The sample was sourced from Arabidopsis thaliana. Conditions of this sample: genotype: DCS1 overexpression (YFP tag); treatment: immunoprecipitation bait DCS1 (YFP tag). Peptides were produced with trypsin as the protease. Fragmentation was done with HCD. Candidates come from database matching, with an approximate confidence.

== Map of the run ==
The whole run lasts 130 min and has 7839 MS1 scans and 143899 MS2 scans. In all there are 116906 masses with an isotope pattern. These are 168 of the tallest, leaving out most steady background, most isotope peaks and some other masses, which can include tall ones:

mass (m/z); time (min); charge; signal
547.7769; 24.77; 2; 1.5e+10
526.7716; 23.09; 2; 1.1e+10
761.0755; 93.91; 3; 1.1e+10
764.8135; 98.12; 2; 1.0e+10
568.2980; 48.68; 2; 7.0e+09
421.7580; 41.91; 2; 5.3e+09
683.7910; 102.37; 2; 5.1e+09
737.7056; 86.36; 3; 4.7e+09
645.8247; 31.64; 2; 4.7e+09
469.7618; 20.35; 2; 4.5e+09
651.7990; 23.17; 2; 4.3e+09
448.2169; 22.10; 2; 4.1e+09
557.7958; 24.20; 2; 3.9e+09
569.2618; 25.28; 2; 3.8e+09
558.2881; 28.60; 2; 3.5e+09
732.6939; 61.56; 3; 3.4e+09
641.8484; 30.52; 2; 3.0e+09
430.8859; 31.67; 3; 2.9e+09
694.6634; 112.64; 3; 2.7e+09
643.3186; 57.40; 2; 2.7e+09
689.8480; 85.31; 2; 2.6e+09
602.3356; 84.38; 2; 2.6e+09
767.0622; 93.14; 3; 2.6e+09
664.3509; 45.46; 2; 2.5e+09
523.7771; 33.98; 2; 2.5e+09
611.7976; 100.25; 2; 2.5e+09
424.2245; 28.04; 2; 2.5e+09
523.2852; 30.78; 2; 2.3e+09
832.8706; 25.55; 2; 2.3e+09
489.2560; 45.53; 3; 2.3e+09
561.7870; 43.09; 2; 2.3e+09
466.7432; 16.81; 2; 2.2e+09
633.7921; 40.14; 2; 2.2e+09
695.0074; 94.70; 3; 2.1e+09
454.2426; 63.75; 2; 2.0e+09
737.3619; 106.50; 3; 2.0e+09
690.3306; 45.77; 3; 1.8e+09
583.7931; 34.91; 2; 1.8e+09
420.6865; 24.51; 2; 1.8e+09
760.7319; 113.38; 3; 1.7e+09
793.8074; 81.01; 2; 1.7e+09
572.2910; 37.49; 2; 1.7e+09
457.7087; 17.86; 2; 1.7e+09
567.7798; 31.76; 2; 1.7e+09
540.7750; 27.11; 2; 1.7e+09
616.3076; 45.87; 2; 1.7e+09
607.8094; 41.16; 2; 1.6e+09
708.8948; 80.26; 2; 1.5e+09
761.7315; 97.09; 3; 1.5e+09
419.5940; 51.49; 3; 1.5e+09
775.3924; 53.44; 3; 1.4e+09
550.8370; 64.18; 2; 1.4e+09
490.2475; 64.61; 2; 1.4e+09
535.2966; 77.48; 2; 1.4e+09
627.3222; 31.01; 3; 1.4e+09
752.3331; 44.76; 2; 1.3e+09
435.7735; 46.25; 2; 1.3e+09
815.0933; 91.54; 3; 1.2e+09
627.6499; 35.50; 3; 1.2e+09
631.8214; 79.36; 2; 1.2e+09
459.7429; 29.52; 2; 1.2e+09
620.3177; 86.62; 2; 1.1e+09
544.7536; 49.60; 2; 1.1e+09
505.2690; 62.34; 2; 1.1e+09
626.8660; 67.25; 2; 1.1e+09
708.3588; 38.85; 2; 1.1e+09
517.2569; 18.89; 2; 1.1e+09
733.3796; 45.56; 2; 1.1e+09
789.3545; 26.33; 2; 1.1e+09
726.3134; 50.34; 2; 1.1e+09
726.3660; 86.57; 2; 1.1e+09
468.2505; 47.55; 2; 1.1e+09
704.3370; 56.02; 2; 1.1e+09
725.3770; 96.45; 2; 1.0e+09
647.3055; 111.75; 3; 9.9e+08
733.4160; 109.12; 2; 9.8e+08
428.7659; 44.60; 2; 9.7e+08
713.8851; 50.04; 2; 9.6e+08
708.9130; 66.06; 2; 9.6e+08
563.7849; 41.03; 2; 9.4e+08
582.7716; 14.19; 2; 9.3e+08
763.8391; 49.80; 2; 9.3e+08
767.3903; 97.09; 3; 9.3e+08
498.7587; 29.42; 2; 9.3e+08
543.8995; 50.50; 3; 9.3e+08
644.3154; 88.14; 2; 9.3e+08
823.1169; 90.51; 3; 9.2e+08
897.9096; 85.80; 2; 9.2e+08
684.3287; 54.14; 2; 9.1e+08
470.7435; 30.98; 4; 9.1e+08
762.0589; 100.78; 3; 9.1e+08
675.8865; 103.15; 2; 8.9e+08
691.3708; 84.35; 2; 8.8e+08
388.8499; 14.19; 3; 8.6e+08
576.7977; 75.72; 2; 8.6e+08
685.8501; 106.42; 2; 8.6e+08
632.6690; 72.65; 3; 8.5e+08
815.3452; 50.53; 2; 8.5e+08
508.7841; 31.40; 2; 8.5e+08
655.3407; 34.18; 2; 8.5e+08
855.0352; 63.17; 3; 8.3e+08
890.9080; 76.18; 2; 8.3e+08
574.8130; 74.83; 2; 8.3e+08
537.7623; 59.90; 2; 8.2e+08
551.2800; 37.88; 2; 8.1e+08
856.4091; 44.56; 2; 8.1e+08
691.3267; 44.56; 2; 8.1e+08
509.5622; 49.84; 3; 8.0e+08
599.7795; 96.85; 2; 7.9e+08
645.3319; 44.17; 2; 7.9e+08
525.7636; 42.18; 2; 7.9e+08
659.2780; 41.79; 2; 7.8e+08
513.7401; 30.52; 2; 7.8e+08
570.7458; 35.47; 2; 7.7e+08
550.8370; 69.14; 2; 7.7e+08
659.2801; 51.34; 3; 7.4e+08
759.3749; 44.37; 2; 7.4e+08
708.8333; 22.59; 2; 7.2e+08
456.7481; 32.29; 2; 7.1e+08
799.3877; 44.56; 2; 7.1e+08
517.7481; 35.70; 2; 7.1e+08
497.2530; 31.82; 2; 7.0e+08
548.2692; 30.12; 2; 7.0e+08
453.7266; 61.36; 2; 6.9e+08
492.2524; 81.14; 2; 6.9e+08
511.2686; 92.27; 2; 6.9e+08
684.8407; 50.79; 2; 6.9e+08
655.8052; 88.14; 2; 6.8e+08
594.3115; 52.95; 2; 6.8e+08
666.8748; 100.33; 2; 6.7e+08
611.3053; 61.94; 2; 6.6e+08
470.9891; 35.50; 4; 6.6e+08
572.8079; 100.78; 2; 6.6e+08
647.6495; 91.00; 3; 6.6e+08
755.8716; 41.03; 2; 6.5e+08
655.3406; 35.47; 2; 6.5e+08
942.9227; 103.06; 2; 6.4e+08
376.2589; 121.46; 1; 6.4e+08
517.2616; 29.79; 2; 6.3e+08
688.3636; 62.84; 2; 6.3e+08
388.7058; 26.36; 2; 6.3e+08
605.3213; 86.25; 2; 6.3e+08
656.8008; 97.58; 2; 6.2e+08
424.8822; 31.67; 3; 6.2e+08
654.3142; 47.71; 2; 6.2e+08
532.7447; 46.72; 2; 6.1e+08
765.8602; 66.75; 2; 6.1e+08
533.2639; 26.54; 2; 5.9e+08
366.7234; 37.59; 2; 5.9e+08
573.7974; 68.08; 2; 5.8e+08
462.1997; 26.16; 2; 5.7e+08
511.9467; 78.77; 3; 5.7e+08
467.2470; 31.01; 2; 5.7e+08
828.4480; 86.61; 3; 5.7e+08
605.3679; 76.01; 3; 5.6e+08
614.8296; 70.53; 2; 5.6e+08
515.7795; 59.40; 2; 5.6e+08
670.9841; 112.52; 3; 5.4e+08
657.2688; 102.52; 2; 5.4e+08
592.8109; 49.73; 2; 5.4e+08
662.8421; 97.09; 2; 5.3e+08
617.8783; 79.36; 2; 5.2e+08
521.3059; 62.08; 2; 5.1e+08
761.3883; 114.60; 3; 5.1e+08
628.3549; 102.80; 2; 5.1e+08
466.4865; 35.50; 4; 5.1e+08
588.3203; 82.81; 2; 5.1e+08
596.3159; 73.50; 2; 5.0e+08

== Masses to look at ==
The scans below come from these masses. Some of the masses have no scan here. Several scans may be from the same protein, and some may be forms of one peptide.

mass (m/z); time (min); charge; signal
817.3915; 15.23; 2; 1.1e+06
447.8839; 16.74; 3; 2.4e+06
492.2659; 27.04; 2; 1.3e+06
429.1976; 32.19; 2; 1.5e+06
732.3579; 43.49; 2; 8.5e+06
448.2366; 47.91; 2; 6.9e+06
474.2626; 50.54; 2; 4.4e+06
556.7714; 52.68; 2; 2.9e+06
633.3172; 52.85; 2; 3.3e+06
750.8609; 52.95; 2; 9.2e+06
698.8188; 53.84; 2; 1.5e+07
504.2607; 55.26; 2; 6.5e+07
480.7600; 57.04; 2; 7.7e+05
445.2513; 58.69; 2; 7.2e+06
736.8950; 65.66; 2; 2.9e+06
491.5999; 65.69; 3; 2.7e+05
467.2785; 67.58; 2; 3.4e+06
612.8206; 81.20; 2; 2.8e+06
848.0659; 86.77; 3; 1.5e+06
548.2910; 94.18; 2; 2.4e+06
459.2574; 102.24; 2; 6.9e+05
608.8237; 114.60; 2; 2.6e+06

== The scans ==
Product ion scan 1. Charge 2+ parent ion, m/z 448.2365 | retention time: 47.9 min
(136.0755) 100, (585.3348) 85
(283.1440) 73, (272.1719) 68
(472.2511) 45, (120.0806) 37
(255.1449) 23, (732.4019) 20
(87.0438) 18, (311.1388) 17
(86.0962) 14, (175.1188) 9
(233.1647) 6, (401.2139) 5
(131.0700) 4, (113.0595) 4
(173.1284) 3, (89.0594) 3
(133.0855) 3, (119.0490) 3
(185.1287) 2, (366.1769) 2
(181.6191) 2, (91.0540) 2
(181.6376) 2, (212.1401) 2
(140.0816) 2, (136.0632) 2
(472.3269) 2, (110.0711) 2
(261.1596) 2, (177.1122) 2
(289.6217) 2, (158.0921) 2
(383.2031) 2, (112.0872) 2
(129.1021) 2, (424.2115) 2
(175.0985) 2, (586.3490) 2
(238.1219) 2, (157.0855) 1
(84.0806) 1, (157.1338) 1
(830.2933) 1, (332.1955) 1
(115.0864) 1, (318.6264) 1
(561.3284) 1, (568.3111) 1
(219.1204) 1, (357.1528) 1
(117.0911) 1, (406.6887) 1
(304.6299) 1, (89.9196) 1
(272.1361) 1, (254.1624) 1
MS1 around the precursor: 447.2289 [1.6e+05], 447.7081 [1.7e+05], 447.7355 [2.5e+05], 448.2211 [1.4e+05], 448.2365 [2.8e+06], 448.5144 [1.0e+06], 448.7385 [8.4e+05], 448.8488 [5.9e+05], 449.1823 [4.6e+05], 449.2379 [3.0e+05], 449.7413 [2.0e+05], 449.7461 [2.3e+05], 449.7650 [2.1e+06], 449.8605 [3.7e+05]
Ion assignments: {"imm. L/I": 86.0962, "imm. R-NH3": 112.0872, "imm. F": 120.0806, "imm. Y": 136.0755, "IA-CO internal": 157.1338, "y1-NH3": 158.0921, "y1": 175.1188, "IA internal": 185.1287, "FI-CO internal": 233.1647, "y2-H2O": 254.1624, "y2-NH3": 255.1449, "FI internal": 261.1596, "y2": 272.1719, "a2": 283.1440, "b2": 311.1388, "FIA internal": 332.1955, "y3-H2O": 383.2031, "y3": 401.2139, "y4": 472.2511, "y5-NH3": 568.3111, "y5": 585.3348, "y6": 732.4019}
Leading candidate: YFIAEPR (very strong, 99%)

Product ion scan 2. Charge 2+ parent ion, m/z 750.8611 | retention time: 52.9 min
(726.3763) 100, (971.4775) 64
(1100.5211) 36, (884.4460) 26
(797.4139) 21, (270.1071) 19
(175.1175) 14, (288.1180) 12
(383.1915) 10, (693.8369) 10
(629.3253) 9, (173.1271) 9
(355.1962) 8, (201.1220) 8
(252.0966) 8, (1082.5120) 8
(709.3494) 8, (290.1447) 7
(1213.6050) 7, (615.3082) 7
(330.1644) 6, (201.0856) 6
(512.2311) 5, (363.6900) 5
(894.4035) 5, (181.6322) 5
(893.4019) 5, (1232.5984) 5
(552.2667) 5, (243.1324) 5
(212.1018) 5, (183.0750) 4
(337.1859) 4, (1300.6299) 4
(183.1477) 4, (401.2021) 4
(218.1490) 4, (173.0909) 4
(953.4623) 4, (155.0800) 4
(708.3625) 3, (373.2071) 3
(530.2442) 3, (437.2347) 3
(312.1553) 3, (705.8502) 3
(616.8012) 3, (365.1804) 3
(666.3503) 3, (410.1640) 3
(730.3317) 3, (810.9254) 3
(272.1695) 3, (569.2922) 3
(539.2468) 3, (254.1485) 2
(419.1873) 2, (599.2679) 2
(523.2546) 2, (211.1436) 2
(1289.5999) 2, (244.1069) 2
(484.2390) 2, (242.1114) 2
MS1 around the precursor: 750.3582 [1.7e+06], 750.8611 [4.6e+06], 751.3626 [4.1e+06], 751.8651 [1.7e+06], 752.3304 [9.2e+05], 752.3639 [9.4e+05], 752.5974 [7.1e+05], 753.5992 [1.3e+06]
Ion assignments: {"a2": 173.0909, "SL-CO internal": 173.1271, "y1": 175.1175, "b2-H2O": 183.0750, "PL-CO internal": 183.1477, "b2": 201.0856, "SL internal": 201.1220, "PL internal": 211.1436, "LE internal": 243.1324, "b3-H2O": 270.1071, "b3": 288.1180, "y2": 290.1447, "SLE-H2O internal": 312.1553, "SLE internal": 330.1644, "a4": 373.2071, "b4-H2O": 383.1915, "b4": 401.2021, "y3": 419.1873, "b5-H2O": 512.2311, "b5": 530.2442, "PPLED internal": 552.2667, "b6-H2O": 599.2679, "y5": 629.3253, "y6-H2O": 708.3625, "y6-NH3": 709.3494, "y6": 726.3763, "y7": 797.4139, "y8": 884.4460, "y9-H2O": 953.4623, "y9": 971.4775, "y10-H2O": 1082.5120, "y10": 1100.5211, "y11": 1213.6050, "y12": 1300.6299}
Leading candidate: EASLESSAPPLEDR (very strong, 99%)

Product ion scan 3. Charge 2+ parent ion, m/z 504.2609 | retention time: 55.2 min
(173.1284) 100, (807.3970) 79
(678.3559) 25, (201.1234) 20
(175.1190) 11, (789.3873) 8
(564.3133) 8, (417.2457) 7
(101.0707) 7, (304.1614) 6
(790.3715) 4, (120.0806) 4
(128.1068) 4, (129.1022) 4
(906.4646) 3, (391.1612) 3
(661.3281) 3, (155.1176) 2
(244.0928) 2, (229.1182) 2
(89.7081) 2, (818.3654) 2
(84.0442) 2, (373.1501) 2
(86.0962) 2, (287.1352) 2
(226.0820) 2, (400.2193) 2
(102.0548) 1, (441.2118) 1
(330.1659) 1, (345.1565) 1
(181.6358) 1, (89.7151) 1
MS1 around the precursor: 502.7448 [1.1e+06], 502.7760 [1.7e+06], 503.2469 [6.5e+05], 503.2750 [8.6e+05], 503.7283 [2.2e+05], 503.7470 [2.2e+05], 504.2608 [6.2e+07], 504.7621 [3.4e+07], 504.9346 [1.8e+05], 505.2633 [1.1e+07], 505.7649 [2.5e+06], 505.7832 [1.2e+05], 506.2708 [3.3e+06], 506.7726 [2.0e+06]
Ion assignments: {"imm. E-H2O": 84.0442, "imm. L/I": 86.0962, "imm. E": 102.0548, "imm. F": 120.0806, "a2": 173.1284, "y1": 175.1190, "b2": 201.1234, "EN-H2O internal": 226.0820, "VE internal": 229.1182, "EN internal": 244.0928, "y2-NH3": 287.1352, "y2": 304.1614, "b3": 330.1659, "ENF-H2O internal": 373.1501, "ENF internal": 391.1612, "y3-NH3": 400.2193, "y3": 417.2457, "y4": 564.3133, "y5-NH3": 661.3281, "y5": 678.3559, "y6-H2O": 789.3873, "y6-NH3": 790.3715, "y6": 807.3970, "y7": 906.4646}
Leading candidate: TVENFLER (very strong, 99%)

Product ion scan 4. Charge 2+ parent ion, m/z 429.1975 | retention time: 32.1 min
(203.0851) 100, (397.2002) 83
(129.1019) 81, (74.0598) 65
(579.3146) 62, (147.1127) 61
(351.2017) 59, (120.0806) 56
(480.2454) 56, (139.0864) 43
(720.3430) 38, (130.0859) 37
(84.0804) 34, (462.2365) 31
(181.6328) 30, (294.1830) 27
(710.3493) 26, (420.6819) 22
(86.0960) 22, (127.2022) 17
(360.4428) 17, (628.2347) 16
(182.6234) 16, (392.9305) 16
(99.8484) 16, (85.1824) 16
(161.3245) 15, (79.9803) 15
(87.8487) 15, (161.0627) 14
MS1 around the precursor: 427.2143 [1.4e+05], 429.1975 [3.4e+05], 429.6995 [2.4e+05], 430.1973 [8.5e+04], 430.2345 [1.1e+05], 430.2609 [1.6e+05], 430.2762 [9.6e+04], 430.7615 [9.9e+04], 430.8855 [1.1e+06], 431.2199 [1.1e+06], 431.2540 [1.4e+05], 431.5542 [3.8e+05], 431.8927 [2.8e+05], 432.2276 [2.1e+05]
Ion assignments: {"imm. K-NH3": 84.0804, "imm. F": 120.0806, "y1-H2O": 129.1019, "y1-NH3": 130.0859, "y1": 147.1127, "y2": 294.1830, "y3": 351.2017, "prec-CH4SO++": 397.2002, "prec-NH3++": 420.6819, "y4-H2O": 462.2365, "y4": 480.2454, "y5": 579.3146, "y6": 710.3493}
Leading candidate: M[Oxidation]MVEGFK (strong, 95%)

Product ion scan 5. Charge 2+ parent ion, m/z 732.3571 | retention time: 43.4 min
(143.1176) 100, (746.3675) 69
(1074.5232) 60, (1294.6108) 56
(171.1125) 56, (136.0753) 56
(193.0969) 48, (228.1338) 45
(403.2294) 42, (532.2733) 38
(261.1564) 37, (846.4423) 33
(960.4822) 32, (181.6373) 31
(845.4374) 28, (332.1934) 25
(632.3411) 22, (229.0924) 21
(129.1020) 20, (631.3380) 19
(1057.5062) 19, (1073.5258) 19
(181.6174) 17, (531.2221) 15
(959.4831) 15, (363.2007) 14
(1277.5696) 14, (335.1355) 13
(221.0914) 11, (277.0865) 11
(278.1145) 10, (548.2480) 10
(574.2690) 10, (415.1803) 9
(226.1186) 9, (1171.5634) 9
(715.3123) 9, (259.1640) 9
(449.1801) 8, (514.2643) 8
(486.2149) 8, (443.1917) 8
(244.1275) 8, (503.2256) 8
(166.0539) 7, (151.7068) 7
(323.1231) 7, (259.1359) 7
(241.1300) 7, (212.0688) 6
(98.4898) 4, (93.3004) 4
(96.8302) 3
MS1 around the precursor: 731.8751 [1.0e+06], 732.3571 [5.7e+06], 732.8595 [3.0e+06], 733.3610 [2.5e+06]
Ion assignments: {"y1-H2O": 129.1020, "imm. Y": 136.0753, "a2": 143.1176, "b2": 171.1125, "GY-CO internal": 193.0969, "GY internal": 221.0914, "b3": 228.1338, "NN internal": 229.0924, "y2-NH3": 244.1275, "y2": 261.1564, "YN internal": 278.1145, "y3": 332.1934, "GYN internal": 335.1355, "y4": 403.2294, "DVEA internal": 415.1803, "NNVD internal": 443.1917, "GYNN internal": 449.1801, "y5-H2O": 514.2643, "y5": 532.2733, "y6": 631.3380, "y7": 746.3675, "y8": 845.4374, "y9": 959.4831, "y10": 1073.5258}
Leading candidate: AVGYNNVDVEAANK (very strong, 99%)

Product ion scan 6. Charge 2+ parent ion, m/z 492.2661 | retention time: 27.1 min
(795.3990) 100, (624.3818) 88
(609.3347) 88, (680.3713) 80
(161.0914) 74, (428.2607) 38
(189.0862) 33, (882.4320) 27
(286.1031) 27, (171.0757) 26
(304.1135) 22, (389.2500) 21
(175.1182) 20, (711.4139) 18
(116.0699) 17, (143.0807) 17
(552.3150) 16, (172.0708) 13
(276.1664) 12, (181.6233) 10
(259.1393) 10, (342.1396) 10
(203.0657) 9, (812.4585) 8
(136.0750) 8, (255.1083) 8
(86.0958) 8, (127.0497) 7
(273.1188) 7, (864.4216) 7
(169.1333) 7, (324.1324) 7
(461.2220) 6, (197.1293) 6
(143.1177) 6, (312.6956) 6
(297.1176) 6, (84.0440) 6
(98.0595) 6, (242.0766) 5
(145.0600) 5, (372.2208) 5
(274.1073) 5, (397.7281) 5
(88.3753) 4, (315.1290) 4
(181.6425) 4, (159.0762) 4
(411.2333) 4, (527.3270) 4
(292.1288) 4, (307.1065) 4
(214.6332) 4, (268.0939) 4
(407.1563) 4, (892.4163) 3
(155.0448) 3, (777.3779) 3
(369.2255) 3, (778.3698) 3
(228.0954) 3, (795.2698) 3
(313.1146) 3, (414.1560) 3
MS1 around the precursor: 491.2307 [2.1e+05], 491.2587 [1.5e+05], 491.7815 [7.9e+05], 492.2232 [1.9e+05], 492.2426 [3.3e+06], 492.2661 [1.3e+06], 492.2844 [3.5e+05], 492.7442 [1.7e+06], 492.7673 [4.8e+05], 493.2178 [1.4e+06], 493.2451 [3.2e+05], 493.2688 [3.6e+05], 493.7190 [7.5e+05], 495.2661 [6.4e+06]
Ion assignments: {"b2-NH3": 155.0448, "b2": 172.0708, "y1": 175.1182, "b3-H2O": 255.1083, "b3": 273.1188, "y6++": 312.6956, "b4-H2O": 342.1396, "y8-H2O++": 397.7281, "y4-NH3": 411.2333, "y4": 428.2607, "y5": 527.3270, "y6": 624.3818, "y7": 711.4139, "y8": 812.4585}
Leading candidate: GNTSPVPVGR (very strong, 99%)

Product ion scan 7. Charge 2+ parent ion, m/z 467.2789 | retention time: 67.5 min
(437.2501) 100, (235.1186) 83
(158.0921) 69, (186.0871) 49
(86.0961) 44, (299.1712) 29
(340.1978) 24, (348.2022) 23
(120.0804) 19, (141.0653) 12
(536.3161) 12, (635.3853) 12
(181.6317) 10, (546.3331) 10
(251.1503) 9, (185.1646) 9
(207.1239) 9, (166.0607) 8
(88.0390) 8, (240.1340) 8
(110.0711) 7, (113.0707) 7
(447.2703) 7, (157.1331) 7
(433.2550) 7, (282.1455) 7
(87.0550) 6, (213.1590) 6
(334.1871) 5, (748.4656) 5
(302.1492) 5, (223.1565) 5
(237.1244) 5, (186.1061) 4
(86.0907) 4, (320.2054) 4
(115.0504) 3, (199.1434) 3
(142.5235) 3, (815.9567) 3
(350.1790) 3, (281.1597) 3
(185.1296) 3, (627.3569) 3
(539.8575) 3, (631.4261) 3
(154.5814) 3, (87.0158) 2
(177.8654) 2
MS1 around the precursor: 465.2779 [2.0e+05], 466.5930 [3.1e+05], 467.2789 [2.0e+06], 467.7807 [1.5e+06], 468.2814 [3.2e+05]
Ion assignments: {"imm. L/I": 86.0961, "a1": 87.0550, "imm. H": 110.0711, "a2": 158.0921, "y2-H2O": 185.1296, "IV-CO internal": 185.1646, "b2": 186.0871, "VV internal": 199.1434, "PH-CO internal": 207.1239, "IV internal": 213.1590, "HI-CO internal": 223.1565, "PH internal": 235.1186, "HI internal": 251.1503, "b3-H2O": 281.1597, "b3-NH3": 282.1455, "b3": 299.1712, "VPH internal": 334.1871, "y3": 340.1978, "PHI internal": 348.2022, "VVPH internal": 433.2550, "y4": 437.2501, "VPHI internal": 447.2703, "y5": 536.3161, "y6": 635.3853, "y7": 748.4656}
Leading candidate: NAIVVPHIA (very strong, 99%)

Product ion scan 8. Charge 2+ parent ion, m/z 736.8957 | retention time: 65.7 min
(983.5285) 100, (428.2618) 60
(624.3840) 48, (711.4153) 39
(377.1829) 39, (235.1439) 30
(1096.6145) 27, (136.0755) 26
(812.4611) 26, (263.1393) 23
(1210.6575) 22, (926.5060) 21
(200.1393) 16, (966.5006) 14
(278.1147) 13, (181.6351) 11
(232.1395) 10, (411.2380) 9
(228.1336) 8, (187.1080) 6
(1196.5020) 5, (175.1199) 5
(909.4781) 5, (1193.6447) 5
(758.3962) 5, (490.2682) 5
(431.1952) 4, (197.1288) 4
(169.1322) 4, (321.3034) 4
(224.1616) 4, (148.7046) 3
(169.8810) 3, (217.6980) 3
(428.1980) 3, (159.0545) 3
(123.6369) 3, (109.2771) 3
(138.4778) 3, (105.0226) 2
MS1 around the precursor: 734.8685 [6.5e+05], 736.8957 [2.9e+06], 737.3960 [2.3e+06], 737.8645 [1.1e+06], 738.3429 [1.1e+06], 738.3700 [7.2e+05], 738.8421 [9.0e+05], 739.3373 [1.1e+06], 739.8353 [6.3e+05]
Relative to scan 6, the neutral mass is about 489.26 Da heavier. Recurring here: that scan's y1, y4, y6, y7 and y8.
Ion assignments: {"imm. Y": 136.0755, "PV-CO internal": 169.1322, "y1": 175.1199, "PV internal": 197.1288, "NL-CO internal": 200.1393, "NL internal": 228.1336, "y2": 232.1395, "a2": 235.1439, "b2": 263.1393, "YN internal": 278.1147, "b3": 377.1829, "y4-NH3": 411.2380, "y4": 428.2618, "b4": 490.2682, "y6": 624.3840, "y7": 711.4153, "y8": 812.4611, "y9-NH3": 909.4781, "y9": 926.5060, "y10-NH3": 966.5006, "y10": 983.5285, "y11": 1096.6145, "y12": 1210.6575}
Leading candidate: VYNLGNTSPVPVGR (very strong, 99%)

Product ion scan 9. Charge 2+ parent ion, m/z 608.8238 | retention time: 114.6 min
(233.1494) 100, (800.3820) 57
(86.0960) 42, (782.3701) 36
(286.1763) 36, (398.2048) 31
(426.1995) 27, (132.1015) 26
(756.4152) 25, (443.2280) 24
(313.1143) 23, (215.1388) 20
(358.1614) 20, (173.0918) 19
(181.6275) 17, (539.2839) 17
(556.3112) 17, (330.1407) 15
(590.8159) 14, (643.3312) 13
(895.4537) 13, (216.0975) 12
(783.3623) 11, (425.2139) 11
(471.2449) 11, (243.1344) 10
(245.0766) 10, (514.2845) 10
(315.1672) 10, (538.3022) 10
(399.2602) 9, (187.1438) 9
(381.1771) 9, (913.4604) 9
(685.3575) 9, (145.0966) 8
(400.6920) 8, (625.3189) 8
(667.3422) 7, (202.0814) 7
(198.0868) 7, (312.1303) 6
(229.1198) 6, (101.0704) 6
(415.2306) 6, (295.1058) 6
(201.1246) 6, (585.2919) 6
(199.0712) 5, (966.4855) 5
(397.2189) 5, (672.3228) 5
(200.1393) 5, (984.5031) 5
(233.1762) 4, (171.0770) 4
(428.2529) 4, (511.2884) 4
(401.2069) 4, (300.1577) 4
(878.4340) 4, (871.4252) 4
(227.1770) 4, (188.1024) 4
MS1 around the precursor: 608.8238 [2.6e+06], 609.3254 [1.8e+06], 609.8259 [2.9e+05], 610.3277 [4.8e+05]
Ion assignments: {"imm. L/I": 86.0960, "a1": 101.0704, "y1": 132.1015, "AT-CO internal": 145.0966, "AT internal": 173.0918, "a2": 188.1024, "b2-H2O": 198.0868, "b2-NH3": 199.0712, "DL-CO internal": 201.1246, "SN internal": 202.0814, "y2-H2O": 215.1388, "b2": 216.0975, "IL internal": 227.1770, "DL internal": 229.1198, "y2": 233.1494, "LE internal": 243.1344, "ED internal": 245.0766, "y3-H2O": 286.1763, "DLA internal": 300.1577, "b3-H2O": 312.1303, "b3-NH3": 313.1143, "SNI internal": 315.1672, "b3": 330.1407, "LED internal": 358.1614, "y4-H2O": 399.2602, "DLAT internal": 401.2069, "a4": 415.2306, "b4-H2O": 425.2139, "b4-NH3": 426.1995, "SNIL internal": 428.2529, "b4": 443.2280, "ILED internal": 471.2449, "y5-H2O": 514.2845, "b5-H2O": 538.3022, "b5-NH3": 539.2839, "b5": 556.3112, "y6-H2O": 643.3312, "b6-H2O": 667.3422, "b6": 685.3575, "y7-H2O": 756.4152, "b7-H2O": 782.3701, "b7-NH3": 783.3623, "b7": 800.3820, "b8-H2O": 895.4537, "b8": 913.4604, "b9-H2O": 966.4855, "b9": 984.5031}
Leading candidate: QSNILEDLATL (very strong, 99%)

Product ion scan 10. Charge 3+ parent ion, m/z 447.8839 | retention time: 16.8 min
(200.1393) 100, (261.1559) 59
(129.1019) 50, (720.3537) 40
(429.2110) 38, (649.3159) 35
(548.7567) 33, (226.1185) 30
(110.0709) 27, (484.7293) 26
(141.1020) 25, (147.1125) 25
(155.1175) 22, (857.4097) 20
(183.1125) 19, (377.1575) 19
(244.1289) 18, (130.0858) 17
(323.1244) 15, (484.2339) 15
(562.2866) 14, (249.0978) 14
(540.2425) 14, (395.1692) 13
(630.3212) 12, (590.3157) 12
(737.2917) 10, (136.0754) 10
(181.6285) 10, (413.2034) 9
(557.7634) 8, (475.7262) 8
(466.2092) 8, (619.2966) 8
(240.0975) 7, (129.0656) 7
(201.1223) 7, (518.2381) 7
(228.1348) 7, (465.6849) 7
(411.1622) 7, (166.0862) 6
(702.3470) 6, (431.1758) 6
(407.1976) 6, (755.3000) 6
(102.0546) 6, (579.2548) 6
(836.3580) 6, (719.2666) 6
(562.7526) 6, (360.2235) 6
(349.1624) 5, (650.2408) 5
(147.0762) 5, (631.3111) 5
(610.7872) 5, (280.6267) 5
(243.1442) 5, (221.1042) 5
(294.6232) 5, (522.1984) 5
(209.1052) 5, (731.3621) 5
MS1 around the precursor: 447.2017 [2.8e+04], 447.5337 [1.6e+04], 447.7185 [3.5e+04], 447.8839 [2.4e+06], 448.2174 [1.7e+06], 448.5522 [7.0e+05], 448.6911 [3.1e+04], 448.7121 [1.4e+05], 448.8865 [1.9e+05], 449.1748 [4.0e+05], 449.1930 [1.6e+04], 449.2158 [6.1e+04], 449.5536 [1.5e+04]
Ion assignments: {"imm. E": 102.0546, "imm. H": 110.0709, "y1-H2O": 129.1019, "y1-NH3": 130.0858, "y1": 147.1125, "a2": 200.1393, "HA internal": 209.1052, "b2": 228.1348, "y2-H2O": 243.1442, "y2-NH3": 244.1289, "y2": 261.1559, "y3": 360.2235, "EQH-H2O internal": 377.1575, "EQH internal": 395.1692, "HASD internal": 411.1622, "y8++": 429.2110, "y9-H2O++": 484.2339, "y9-NH3++": 484.7293, "y10-H2O++": 548.7567, "y10++": 557.7634, "y5": 562.2866, "y6-H2O": 631.3111, "y6": 649.3159, "y7-H2O": 702.3470, "y7": 720.3537, "y8": 857.4097}
Leading candidate: NIEQHASDSVNK (very strong, 99%)

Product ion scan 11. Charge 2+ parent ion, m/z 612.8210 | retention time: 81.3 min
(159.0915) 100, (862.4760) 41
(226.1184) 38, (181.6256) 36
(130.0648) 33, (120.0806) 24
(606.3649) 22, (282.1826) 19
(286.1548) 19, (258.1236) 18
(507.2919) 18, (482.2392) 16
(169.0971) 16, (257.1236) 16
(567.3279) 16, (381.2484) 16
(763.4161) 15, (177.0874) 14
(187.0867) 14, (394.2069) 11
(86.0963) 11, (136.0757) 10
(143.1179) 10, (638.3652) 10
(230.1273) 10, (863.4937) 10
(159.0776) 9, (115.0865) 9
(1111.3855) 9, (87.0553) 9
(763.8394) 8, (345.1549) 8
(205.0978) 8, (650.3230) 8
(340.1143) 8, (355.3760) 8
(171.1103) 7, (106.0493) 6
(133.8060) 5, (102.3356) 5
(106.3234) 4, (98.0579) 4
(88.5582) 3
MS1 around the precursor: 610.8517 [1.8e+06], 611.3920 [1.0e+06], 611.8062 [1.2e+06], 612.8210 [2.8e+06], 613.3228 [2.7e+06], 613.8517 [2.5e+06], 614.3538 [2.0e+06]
Ion assignments: {"imm. L/I": 86.0963, "imm. N": 87.0553, "y1": 106.0493, "a2": 115.0865, "y2-H2O": 159.0776, "imm. W": 159.0915, "y2": 177.0874, "b3": 257.1236, "PAI internal": 282.1826, "y3-H2O": 345.1549, "PAIV internal": 381.2484, "PQPA internal": 394.2069, "b5": 482.2392, "PQPAI internal": 507.2919, "PAIVW internal": 567.3279, "PAIVWA internal": 638.3652, "b7": 650.3230, "b8": 763.4161, "b9": 862.4760}
Leading candidate: AANPQPAIVWAS (very strong, 99%)

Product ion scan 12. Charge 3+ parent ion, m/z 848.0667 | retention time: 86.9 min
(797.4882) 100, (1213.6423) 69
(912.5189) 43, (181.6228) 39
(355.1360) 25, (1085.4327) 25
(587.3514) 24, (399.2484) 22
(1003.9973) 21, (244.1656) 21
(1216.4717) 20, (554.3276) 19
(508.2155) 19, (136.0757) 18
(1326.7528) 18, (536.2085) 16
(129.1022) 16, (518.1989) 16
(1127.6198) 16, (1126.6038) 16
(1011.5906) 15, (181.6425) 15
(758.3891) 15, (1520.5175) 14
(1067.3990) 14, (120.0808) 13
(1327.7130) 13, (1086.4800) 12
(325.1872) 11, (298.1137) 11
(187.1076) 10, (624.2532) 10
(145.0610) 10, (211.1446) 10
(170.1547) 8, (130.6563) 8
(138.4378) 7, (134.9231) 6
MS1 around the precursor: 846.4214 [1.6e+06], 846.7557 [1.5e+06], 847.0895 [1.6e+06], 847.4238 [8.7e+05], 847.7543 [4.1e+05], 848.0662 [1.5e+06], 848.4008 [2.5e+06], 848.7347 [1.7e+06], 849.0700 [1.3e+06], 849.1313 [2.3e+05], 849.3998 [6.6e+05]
Ion assignments: {"imm. F": 120.0808, "y1-H2O": 129.1022, "imm. Y": 136.0757, "b2": 145.0610, "PI internal": 211.1446, "y2": 244.1656, "b5-H2O": 298.1137, "PIN internal": 325.1872, "b6-H2O": 355.1360, "y7++": 399.2484, "a7": 508.2155, "b7-H2O": 518.1989, "b7": 536.2085, "PINTK internal": 554.3276, "y5": 587.3514, "y7": 797.4882, "y8": 912.5189, "y20++": 1003.9973, "y9": 1011.5906, "b14": 1085.4327, "y10": 1126.6038, "y11": 1213.6423, "b15": 1216.4717}
Leading candidate: SGGGGGYGSGSGFGMISDVDPINTKPK (strong, 90%)

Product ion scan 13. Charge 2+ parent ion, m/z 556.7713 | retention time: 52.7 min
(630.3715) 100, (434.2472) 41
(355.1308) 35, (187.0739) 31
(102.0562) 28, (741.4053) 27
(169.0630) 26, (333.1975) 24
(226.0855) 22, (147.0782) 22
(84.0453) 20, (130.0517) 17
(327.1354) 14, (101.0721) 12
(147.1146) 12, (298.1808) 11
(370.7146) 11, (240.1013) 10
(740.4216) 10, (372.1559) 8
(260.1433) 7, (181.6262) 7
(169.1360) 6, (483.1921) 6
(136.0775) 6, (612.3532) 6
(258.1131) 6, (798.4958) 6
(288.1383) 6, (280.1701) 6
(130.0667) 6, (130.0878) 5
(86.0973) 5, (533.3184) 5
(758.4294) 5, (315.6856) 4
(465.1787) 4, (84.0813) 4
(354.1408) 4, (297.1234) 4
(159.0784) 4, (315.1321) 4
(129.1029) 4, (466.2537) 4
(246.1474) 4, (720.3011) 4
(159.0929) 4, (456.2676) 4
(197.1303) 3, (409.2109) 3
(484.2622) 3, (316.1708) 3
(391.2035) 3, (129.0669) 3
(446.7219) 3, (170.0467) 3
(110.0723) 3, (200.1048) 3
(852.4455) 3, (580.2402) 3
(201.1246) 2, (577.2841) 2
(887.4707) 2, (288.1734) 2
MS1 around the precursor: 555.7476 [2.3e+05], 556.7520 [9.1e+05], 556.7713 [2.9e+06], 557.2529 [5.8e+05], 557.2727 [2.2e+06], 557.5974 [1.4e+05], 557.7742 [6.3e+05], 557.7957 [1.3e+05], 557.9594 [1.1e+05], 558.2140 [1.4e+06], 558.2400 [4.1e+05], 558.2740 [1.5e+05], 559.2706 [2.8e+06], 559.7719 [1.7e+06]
Ion assignments: {"imm. E-H2O": 84.0453, "imm. K-NH3": 84.0813, "imm. Q": 101.0721, "imm. E": 102.0562, "y1-H2O": 129.1029, "y1-NH3": 130.0878, "y1": 147.1146, "GE-CO internal": 159.0784, "imm. W": 159.0929, "b2": 169.0630, "PV-CO internal": 169.1360, "GE internal": 187.0739, "PV internal": 197.1303, "VT internal": 201.1246, "b3": 226.0855, "EQ-H2O internal": 240.1013, "EQ internal": 258.1131, "TW-CO internal": 260.1433, "PVT-H2O internal": 280.1701, "TW internal": 288.1383, "GEQ-H2O internal": 297.1234, "PVT internal": 298.1808, "GEQ internal": 315.1321, "y5++": 315.6856, "y2-NH3": 316.1708, "a4": 327.1354, "y2": 333.1975, "b4": 355.1308, "y6-H2O++": 370.7146, "y3": 434.2472, "b5-H2O": 465.1787, "b5": 483.1921, "PVTW internal": 484.2622, "y4": 533.3184, "b6": 580.2402, "y5-H2O": 612.3532, "y5": 630.3715, "y6-H2O": 740.4216, "y6-NH3": 741.4053, "y6": 758.4294, "y7": 887.4707}
Leading candidate: AN[Ammonia-loss]GEQPVTWK (moderate, 75%); else something unlisted (very weak, 25%)

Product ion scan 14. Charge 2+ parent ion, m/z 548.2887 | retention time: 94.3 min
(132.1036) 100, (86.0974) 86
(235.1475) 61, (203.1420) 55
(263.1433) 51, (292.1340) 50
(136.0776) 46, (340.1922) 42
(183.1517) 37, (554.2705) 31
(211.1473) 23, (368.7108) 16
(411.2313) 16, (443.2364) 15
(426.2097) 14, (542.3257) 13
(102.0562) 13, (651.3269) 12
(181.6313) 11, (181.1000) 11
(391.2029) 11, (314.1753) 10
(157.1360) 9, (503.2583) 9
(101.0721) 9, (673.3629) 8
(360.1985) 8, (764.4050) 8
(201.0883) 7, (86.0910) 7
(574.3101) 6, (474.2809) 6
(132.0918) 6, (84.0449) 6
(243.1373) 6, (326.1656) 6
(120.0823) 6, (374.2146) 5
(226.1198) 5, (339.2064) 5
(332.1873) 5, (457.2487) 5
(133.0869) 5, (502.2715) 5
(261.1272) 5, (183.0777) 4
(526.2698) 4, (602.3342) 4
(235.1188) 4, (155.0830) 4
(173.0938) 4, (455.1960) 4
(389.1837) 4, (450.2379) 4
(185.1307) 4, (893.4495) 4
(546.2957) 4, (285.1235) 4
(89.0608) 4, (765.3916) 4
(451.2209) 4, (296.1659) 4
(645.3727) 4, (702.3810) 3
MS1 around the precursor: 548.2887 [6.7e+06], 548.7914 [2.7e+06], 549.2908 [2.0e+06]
Ion assignments: {"imm. E-H2O": 84.0449, "imm. L/I": 86.0974, "imm. Q": 101.0721, "imm. E": 102.0562, "y1": 132.1036, "imm. Y": 136.0776, "EA-CO internal": 173.0938, "EA-H2O internal": 183.0777, "PI-CO internal": 183.1517, "y2-H2O": 185.1307, "EA internal": 201.0883, "y2": 203.1420, "PI internal": 211.1473, "QP internal": 226.1198, "a2": 235.1475, "IE internal": 243.1373, "b2": 263.1433, "YQ internal": 292.1340, "y3-H2O": 314.1753, "y3": 332.1873, "QPI internal": 339.2064, "PIE internal": 340.1922, "VYQ internal": 391.2029, "PIEA internal": 411.2313, "b3": 426.2097, "YQPI internal": 502.2715, "a4": 526.2698, "y5": 542.3257, "b4": 554.2705, "b5": 651.3269, "b6": 764.4050, "b7": 893.4495}
Leading candidate: YVYQPIEAL (very strong, 99%)

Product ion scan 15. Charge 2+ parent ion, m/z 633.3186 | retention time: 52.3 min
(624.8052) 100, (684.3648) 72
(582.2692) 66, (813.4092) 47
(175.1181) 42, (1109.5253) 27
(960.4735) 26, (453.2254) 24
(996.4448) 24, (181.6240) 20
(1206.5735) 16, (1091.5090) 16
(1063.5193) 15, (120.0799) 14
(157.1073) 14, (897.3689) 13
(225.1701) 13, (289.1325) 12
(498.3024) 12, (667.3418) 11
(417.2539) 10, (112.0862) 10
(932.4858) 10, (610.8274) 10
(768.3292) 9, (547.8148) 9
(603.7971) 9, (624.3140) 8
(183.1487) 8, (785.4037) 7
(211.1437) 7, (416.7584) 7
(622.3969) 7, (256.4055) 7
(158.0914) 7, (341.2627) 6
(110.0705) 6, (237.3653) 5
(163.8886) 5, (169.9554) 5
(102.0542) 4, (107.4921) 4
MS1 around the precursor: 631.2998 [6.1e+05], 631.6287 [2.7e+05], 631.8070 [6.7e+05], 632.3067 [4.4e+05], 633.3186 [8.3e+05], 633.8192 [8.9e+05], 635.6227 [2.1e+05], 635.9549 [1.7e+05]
Ion assignments: {"imm. E": 102.0542, "imm. R-NH3": 112.0862, "imm. F": 120.0799, "y1-H2O": 157.1073, "y1-NH3": 158.0914, "y1": 175.1181, "y2-NH3": 289.1325, "a3": 341.2627, "y3": 453.2254, "b4": 498.3024, "y4": 582.2692, "prec-H2O++": 624.3140, "prec-NH3++": 624.8052, "b6-NH3": 667.3418, "b6": 684.3648, "y6": 768.3292, "b7": 813.4092, "y7": 897.3689, "a8": 932.4858, "b8": 960.4735, "y8": 996.4448, "a9": 1063.5193, "b9": 1091.5090, "y9": 1109.5253}
Leading candidate: RIVEADEFMR (very strong, 99%)

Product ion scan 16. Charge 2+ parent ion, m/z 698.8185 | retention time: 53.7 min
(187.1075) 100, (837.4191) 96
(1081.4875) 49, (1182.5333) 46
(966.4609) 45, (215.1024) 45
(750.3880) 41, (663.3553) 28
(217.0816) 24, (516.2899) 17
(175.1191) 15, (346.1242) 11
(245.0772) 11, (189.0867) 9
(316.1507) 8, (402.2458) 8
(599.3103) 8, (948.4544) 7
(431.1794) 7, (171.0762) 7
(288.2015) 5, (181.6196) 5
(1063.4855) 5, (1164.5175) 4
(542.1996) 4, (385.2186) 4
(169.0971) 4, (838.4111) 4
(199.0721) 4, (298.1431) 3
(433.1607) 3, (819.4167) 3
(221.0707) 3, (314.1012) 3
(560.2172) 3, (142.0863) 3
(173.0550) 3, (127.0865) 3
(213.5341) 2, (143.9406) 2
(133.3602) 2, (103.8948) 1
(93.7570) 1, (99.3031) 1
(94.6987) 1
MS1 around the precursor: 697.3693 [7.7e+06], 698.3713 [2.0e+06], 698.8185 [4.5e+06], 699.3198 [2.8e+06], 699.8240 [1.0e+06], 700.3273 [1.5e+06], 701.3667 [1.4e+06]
Ion assignments: {"y1": 175.1191, "a2": 187.1075, "TD-CO internal": 189.0867, "TD-H2O internal": 199.0721, "b2": 215.1024, "TD internal": 217.0816, "DE internal": 245.0772, "y2": 288.2015, "b3-H2O": 298.1431, "b3": 316.1507, "TDE internal": 346.1242, "y3-NH3": 385.2186, "y3": 402.2458, "b4": 431.1794, "y4": 516.2899, "b5": 560.2172, "y5": 663.3553, "y6": 750.3880, "y7-H2O": 819.4167, "y7": 837.4191, "y8-H2O": 948.4544, "y8": 966.4609, "y9-H2O": 1063.4855, "y9": 1081.4875, "y10-H2O": 1164.5175, "y10": 1182.5333}
Leading candidate: DVTDESSFNNIR (very strong, 99%)

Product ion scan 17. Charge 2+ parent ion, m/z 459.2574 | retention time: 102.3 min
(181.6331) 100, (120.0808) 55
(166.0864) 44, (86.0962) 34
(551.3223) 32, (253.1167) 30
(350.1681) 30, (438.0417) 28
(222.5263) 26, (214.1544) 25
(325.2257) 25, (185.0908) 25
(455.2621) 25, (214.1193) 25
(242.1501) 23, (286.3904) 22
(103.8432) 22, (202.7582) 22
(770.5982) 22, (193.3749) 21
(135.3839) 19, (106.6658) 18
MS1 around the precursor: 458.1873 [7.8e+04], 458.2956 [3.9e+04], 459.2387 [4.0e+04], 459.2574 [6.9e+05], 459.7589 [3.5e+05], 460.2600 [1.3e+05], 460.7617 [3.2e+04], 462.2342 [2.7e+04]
Ion assignments: {"imm. L/I": 86.0962, "imm. F": 120.0808, "y1": 166.0864, "PS internal": 185.0908, "VN internal": 214.1193, "a2": 214.1544, "b2": 242.1501, "y2": 253.1167, "y3": 350.1681, "b4": 455.2621, "b5-NH3": 551.3223}
Leading candidate: QLVNIPSF (very strong, 99%)

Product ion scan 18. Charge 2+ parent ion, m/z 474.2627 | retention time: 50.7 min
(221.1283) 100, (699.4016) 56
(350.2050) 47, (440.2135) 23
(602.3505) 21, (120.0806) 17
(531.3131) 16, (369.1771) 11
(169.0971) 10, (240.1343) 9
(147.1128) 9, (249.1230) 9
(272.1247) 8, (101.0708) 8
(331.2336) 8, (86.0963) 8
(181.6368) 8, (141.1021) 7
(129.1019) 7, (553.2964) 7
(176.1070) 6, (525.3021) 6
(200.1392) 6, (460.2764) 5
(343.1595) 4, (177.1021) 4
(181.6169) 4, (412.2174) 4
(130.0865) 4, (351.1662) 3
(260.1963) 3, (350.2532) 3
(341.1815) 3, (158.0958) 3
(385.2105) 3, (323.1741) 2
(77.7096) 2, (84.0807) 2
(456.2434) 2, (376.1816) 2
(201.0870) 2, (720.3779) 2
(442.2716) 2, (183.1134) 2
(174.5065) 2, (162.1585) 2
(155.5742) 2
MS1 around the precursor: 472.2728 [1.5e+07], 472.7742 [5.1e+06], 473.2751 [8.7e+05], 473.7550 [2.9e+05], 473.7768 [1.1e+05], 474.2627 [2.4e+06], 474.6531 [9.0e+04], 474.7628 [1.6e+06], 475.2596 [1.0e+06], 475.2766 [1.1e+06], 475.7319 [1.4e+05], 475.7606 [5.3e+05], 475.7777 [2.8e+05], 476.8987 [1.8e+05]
Ion assignments: {"imm. K-NH3": 84.0807, "imm. L/I": 86.0963, "imm. F": 120.0806, "y1-H2O": 129.1019, "y1-NH3": 130.0865, "PA-CO internal": 141.1021, "y1": 147.1128, "PA internal": 169.0971, "AE internal": 201.0870, "a2": 221.1283, "PAA internal": 240.1343, "b2": 249.1230, "y2": 260.1963, "AAE internal": 272.1247, "y3": 331.2336, "AAEA internal": 343.1595, "y7++": 350.2050, "PAAE internal": 369.1771, "AEAL internal": 385.2105, "PAAEA internal": 440.2135, "y4": 460.2764, "y5": 531.3131, "PAAEAL internal": 553.2964, "y6": 602.3505, "y7": 699.4016}
Leading candidate: TFPAAEALK (very strong, 99%)

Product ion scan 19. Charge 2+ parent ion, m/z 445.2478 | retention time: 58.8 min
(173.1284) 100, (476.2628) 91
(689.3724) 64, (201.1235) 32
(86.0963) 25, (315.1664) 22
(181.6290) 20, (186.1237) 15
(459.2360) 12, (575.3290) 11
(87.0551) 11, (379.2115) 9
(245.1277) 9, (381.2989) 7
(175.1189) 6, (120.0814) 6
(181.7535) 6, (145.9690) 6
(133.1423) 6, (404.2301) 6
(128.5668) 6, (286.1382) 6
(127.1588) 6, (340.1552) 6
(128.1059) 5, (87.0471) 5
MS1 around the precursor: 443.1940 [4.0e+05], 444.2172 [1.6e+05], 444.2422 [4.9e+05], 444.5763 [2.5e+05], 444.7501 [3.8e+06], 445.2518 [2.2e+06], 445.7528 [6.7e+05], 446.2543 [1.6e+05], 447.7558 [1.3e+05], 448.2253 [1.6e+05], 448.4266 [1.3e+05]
Ion assignments: {"imm. L/I": 86.0963, "imm. N": 87.0551, "imm. F": 120.0814, "a2": 173.1284, "y1": 175.1189, "b2": 201.1235, "PF internal": 245.1277, "b3": 315.1664, "y3": 379.2115, "y4-NH3": 459.2360, "y4": 476.2628, "y5": 575.3290, "y6": 689.3724}
Leading candidate: SINVPFGR (strong, 90%)

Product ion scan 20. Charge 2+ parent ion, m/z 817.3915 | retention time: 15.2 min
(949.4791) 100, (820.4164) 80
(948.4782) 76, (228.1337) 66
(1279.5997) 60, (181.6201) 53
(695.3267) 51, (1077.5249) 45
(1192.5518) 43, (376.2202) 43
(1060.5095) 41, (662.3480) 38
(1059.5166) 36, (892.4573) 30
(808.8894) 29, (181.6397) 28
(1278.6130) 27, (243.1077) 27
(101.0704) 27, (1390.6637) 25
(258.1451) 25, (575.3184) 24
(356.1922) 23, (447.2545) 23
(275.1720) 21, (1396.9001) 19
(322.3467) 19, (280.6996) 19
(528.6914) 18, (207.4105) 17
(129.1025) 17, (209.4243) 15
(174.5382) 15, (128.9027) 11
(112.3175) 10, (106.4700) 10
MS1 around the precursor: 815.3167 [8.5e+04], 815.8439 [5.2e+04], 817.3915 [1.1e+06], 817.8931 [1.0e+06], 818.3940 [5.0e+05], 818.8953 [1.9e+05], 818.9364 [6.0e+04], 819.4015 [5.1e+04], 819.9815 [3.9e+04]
Ion assignments: {"imm. Q": 101.0704, "y1-H2O": 129.1025, "b2": 228.1337, "NQ internal": 243.1077, "y2-NH3": 258.1451, "y2": 275.1720, "b3": 356.1922, "y3": 376.2202, "y4": 447.2545, "y5": 575.3184, "y6": 662.3480, "y14-NH3++": 695.3267, "prec-NH3++": 808.8894, "y8": 820.4164, "y10": 948.4782, "y11-NH3": 1059.5166, "y13": 1278.6130}
Leading candidate: INQSDQGAGTSQATQK (very strong, 99%)

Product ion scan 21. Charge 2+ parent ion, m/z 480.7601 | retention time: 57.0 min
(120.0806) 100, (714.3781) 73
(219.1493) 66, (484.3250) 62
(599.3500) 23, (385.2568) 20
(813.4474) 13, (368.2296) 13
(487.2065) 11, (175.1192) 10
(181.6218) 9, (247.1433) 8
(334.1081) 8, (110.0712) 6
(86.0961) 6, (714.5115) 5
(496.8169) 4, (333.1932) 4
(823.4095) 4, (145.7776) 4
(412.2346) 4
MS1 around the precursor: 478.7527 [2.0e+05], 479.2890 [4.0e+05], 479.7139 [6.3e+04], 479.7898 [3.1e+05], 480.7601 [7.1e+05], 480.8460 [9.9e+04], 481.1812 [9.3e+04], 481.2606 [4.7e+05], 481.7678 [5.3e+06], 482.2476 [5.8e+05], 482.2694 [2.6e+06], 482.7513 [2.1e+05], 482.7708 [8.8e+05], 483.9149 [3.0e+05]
Ion assignments: {"imm. L/I": 86.0961, "imm. F": 120.0806, "y1": 175.1192, "a2": 219.1493, "b2": 247.1433, "y3-NH3": 368.2296, "y3": 385.2568, "y4": 484.3250, "y5": 599.3500, "y6": 714.3781, "y7": 813.4474}
Leading candidate: FVDDVPIR (very strong, 99%)

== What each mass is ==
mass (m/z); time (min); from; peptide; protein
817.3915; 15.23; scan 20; INQSDQGAGTSQATQK; RABE1A
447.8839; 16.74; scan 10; NIEQHASDSVNK; RABE1A (or a close relative)
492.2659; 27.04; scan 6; GNTSPVPVGR; GAE6
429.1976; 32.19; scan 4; M[Oxidation]MVEGFK; HPR
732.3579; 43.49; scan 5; AVGYNNVDVEAANK; HPR
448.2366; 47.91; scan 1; YFIAEPR; PLSP1
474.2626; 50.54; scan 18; TFPAAEALK; CARA
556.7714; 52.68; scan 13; AN[Ammonia-loss]GEQPVTWK (uncertain); HPR, if the peptide is right
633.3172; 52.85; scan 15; RIVEADEFMR; HPR
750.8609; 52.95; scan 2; EASLESSAPPLEDR; FIS1A
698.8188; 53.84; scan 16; DVTDESSFNNIR; RABE1A (or a close relative)
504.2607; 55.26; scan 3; TVENFLER; RPS9B (or a close relative)
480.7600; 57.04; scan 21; FVDDVPIR; XTH5 (or a close relative)
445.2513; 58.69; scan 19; SINVPFGR; XTH5
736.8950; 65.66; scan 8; VYNLGNTSPVPVGR; GAE6
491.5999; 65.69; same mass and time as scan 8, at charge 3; VYNLGNTSPVPVGR; GAE6
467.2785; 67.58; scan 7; NAIVVPHIA; HPR
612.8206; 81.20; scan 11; AANPQPAIVWAS; GAE6 (or a close relative)
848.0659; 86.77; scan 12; SGGGGGYGSGSGFGMISDVDPINTKPK; At5g05010
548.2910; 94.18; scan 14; YVYQPIEAL; At5g05010
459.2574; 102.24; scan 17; QLVNIPSF; RPS9B (or a close relative)
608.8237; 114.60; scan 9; QSNILEDLATL; At5g05010

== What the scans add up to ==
- Scans 3 and 17: 2 peptides of Small ribosomal subunit protein uS4z (RPS9B, Q9LXG1). These scans cover residues 102-109 and 141-148 of its 198 residues. Each could also come from a close relative.
- Scans 4, 5, 7 and 15: 4 peptides of Glycerate dehydrogenase HPR, peroxisomal (HPR, Q9C9W5). These scans cover residues 94-107, 137-146, 183-189 and 314-322 of its 386 residues. Scan 13 may belong here too.
- Scans 6, 8 and 11: 3 peptides of UDP-glucuronate 4-epimerase 6 (GAE6, Q9LIS3). These scans cover residues 226-237 and 367-380 of its 460 residues. 1 of the peptides could also come from a close relative.
- Scans 9, 12 and 14: 3 peptides of Coatomer subunit delta (At5g05010, Q93Y22). These scans cover residues 56-64, 73-83 and 201-227 of its 527 residues.
- Scans 10, 16 and 20: 3 peptides of Ras-related protein RABE1a (RABE1A, O24466). These scans cover residues 96-107, 112-123 and 195-210 of its 216 residues. 2 of the peptides could also come from a close relative.
- Scans 19 and 21: 2 peptides of Probable xyloglucan endotransglucosylase/hydrolase protein 5 (XTH5, Q9XIW1). These scans cover residues 27-34 and 163-170 of its 293 residues. 1 of the peptides could also come from a close relative.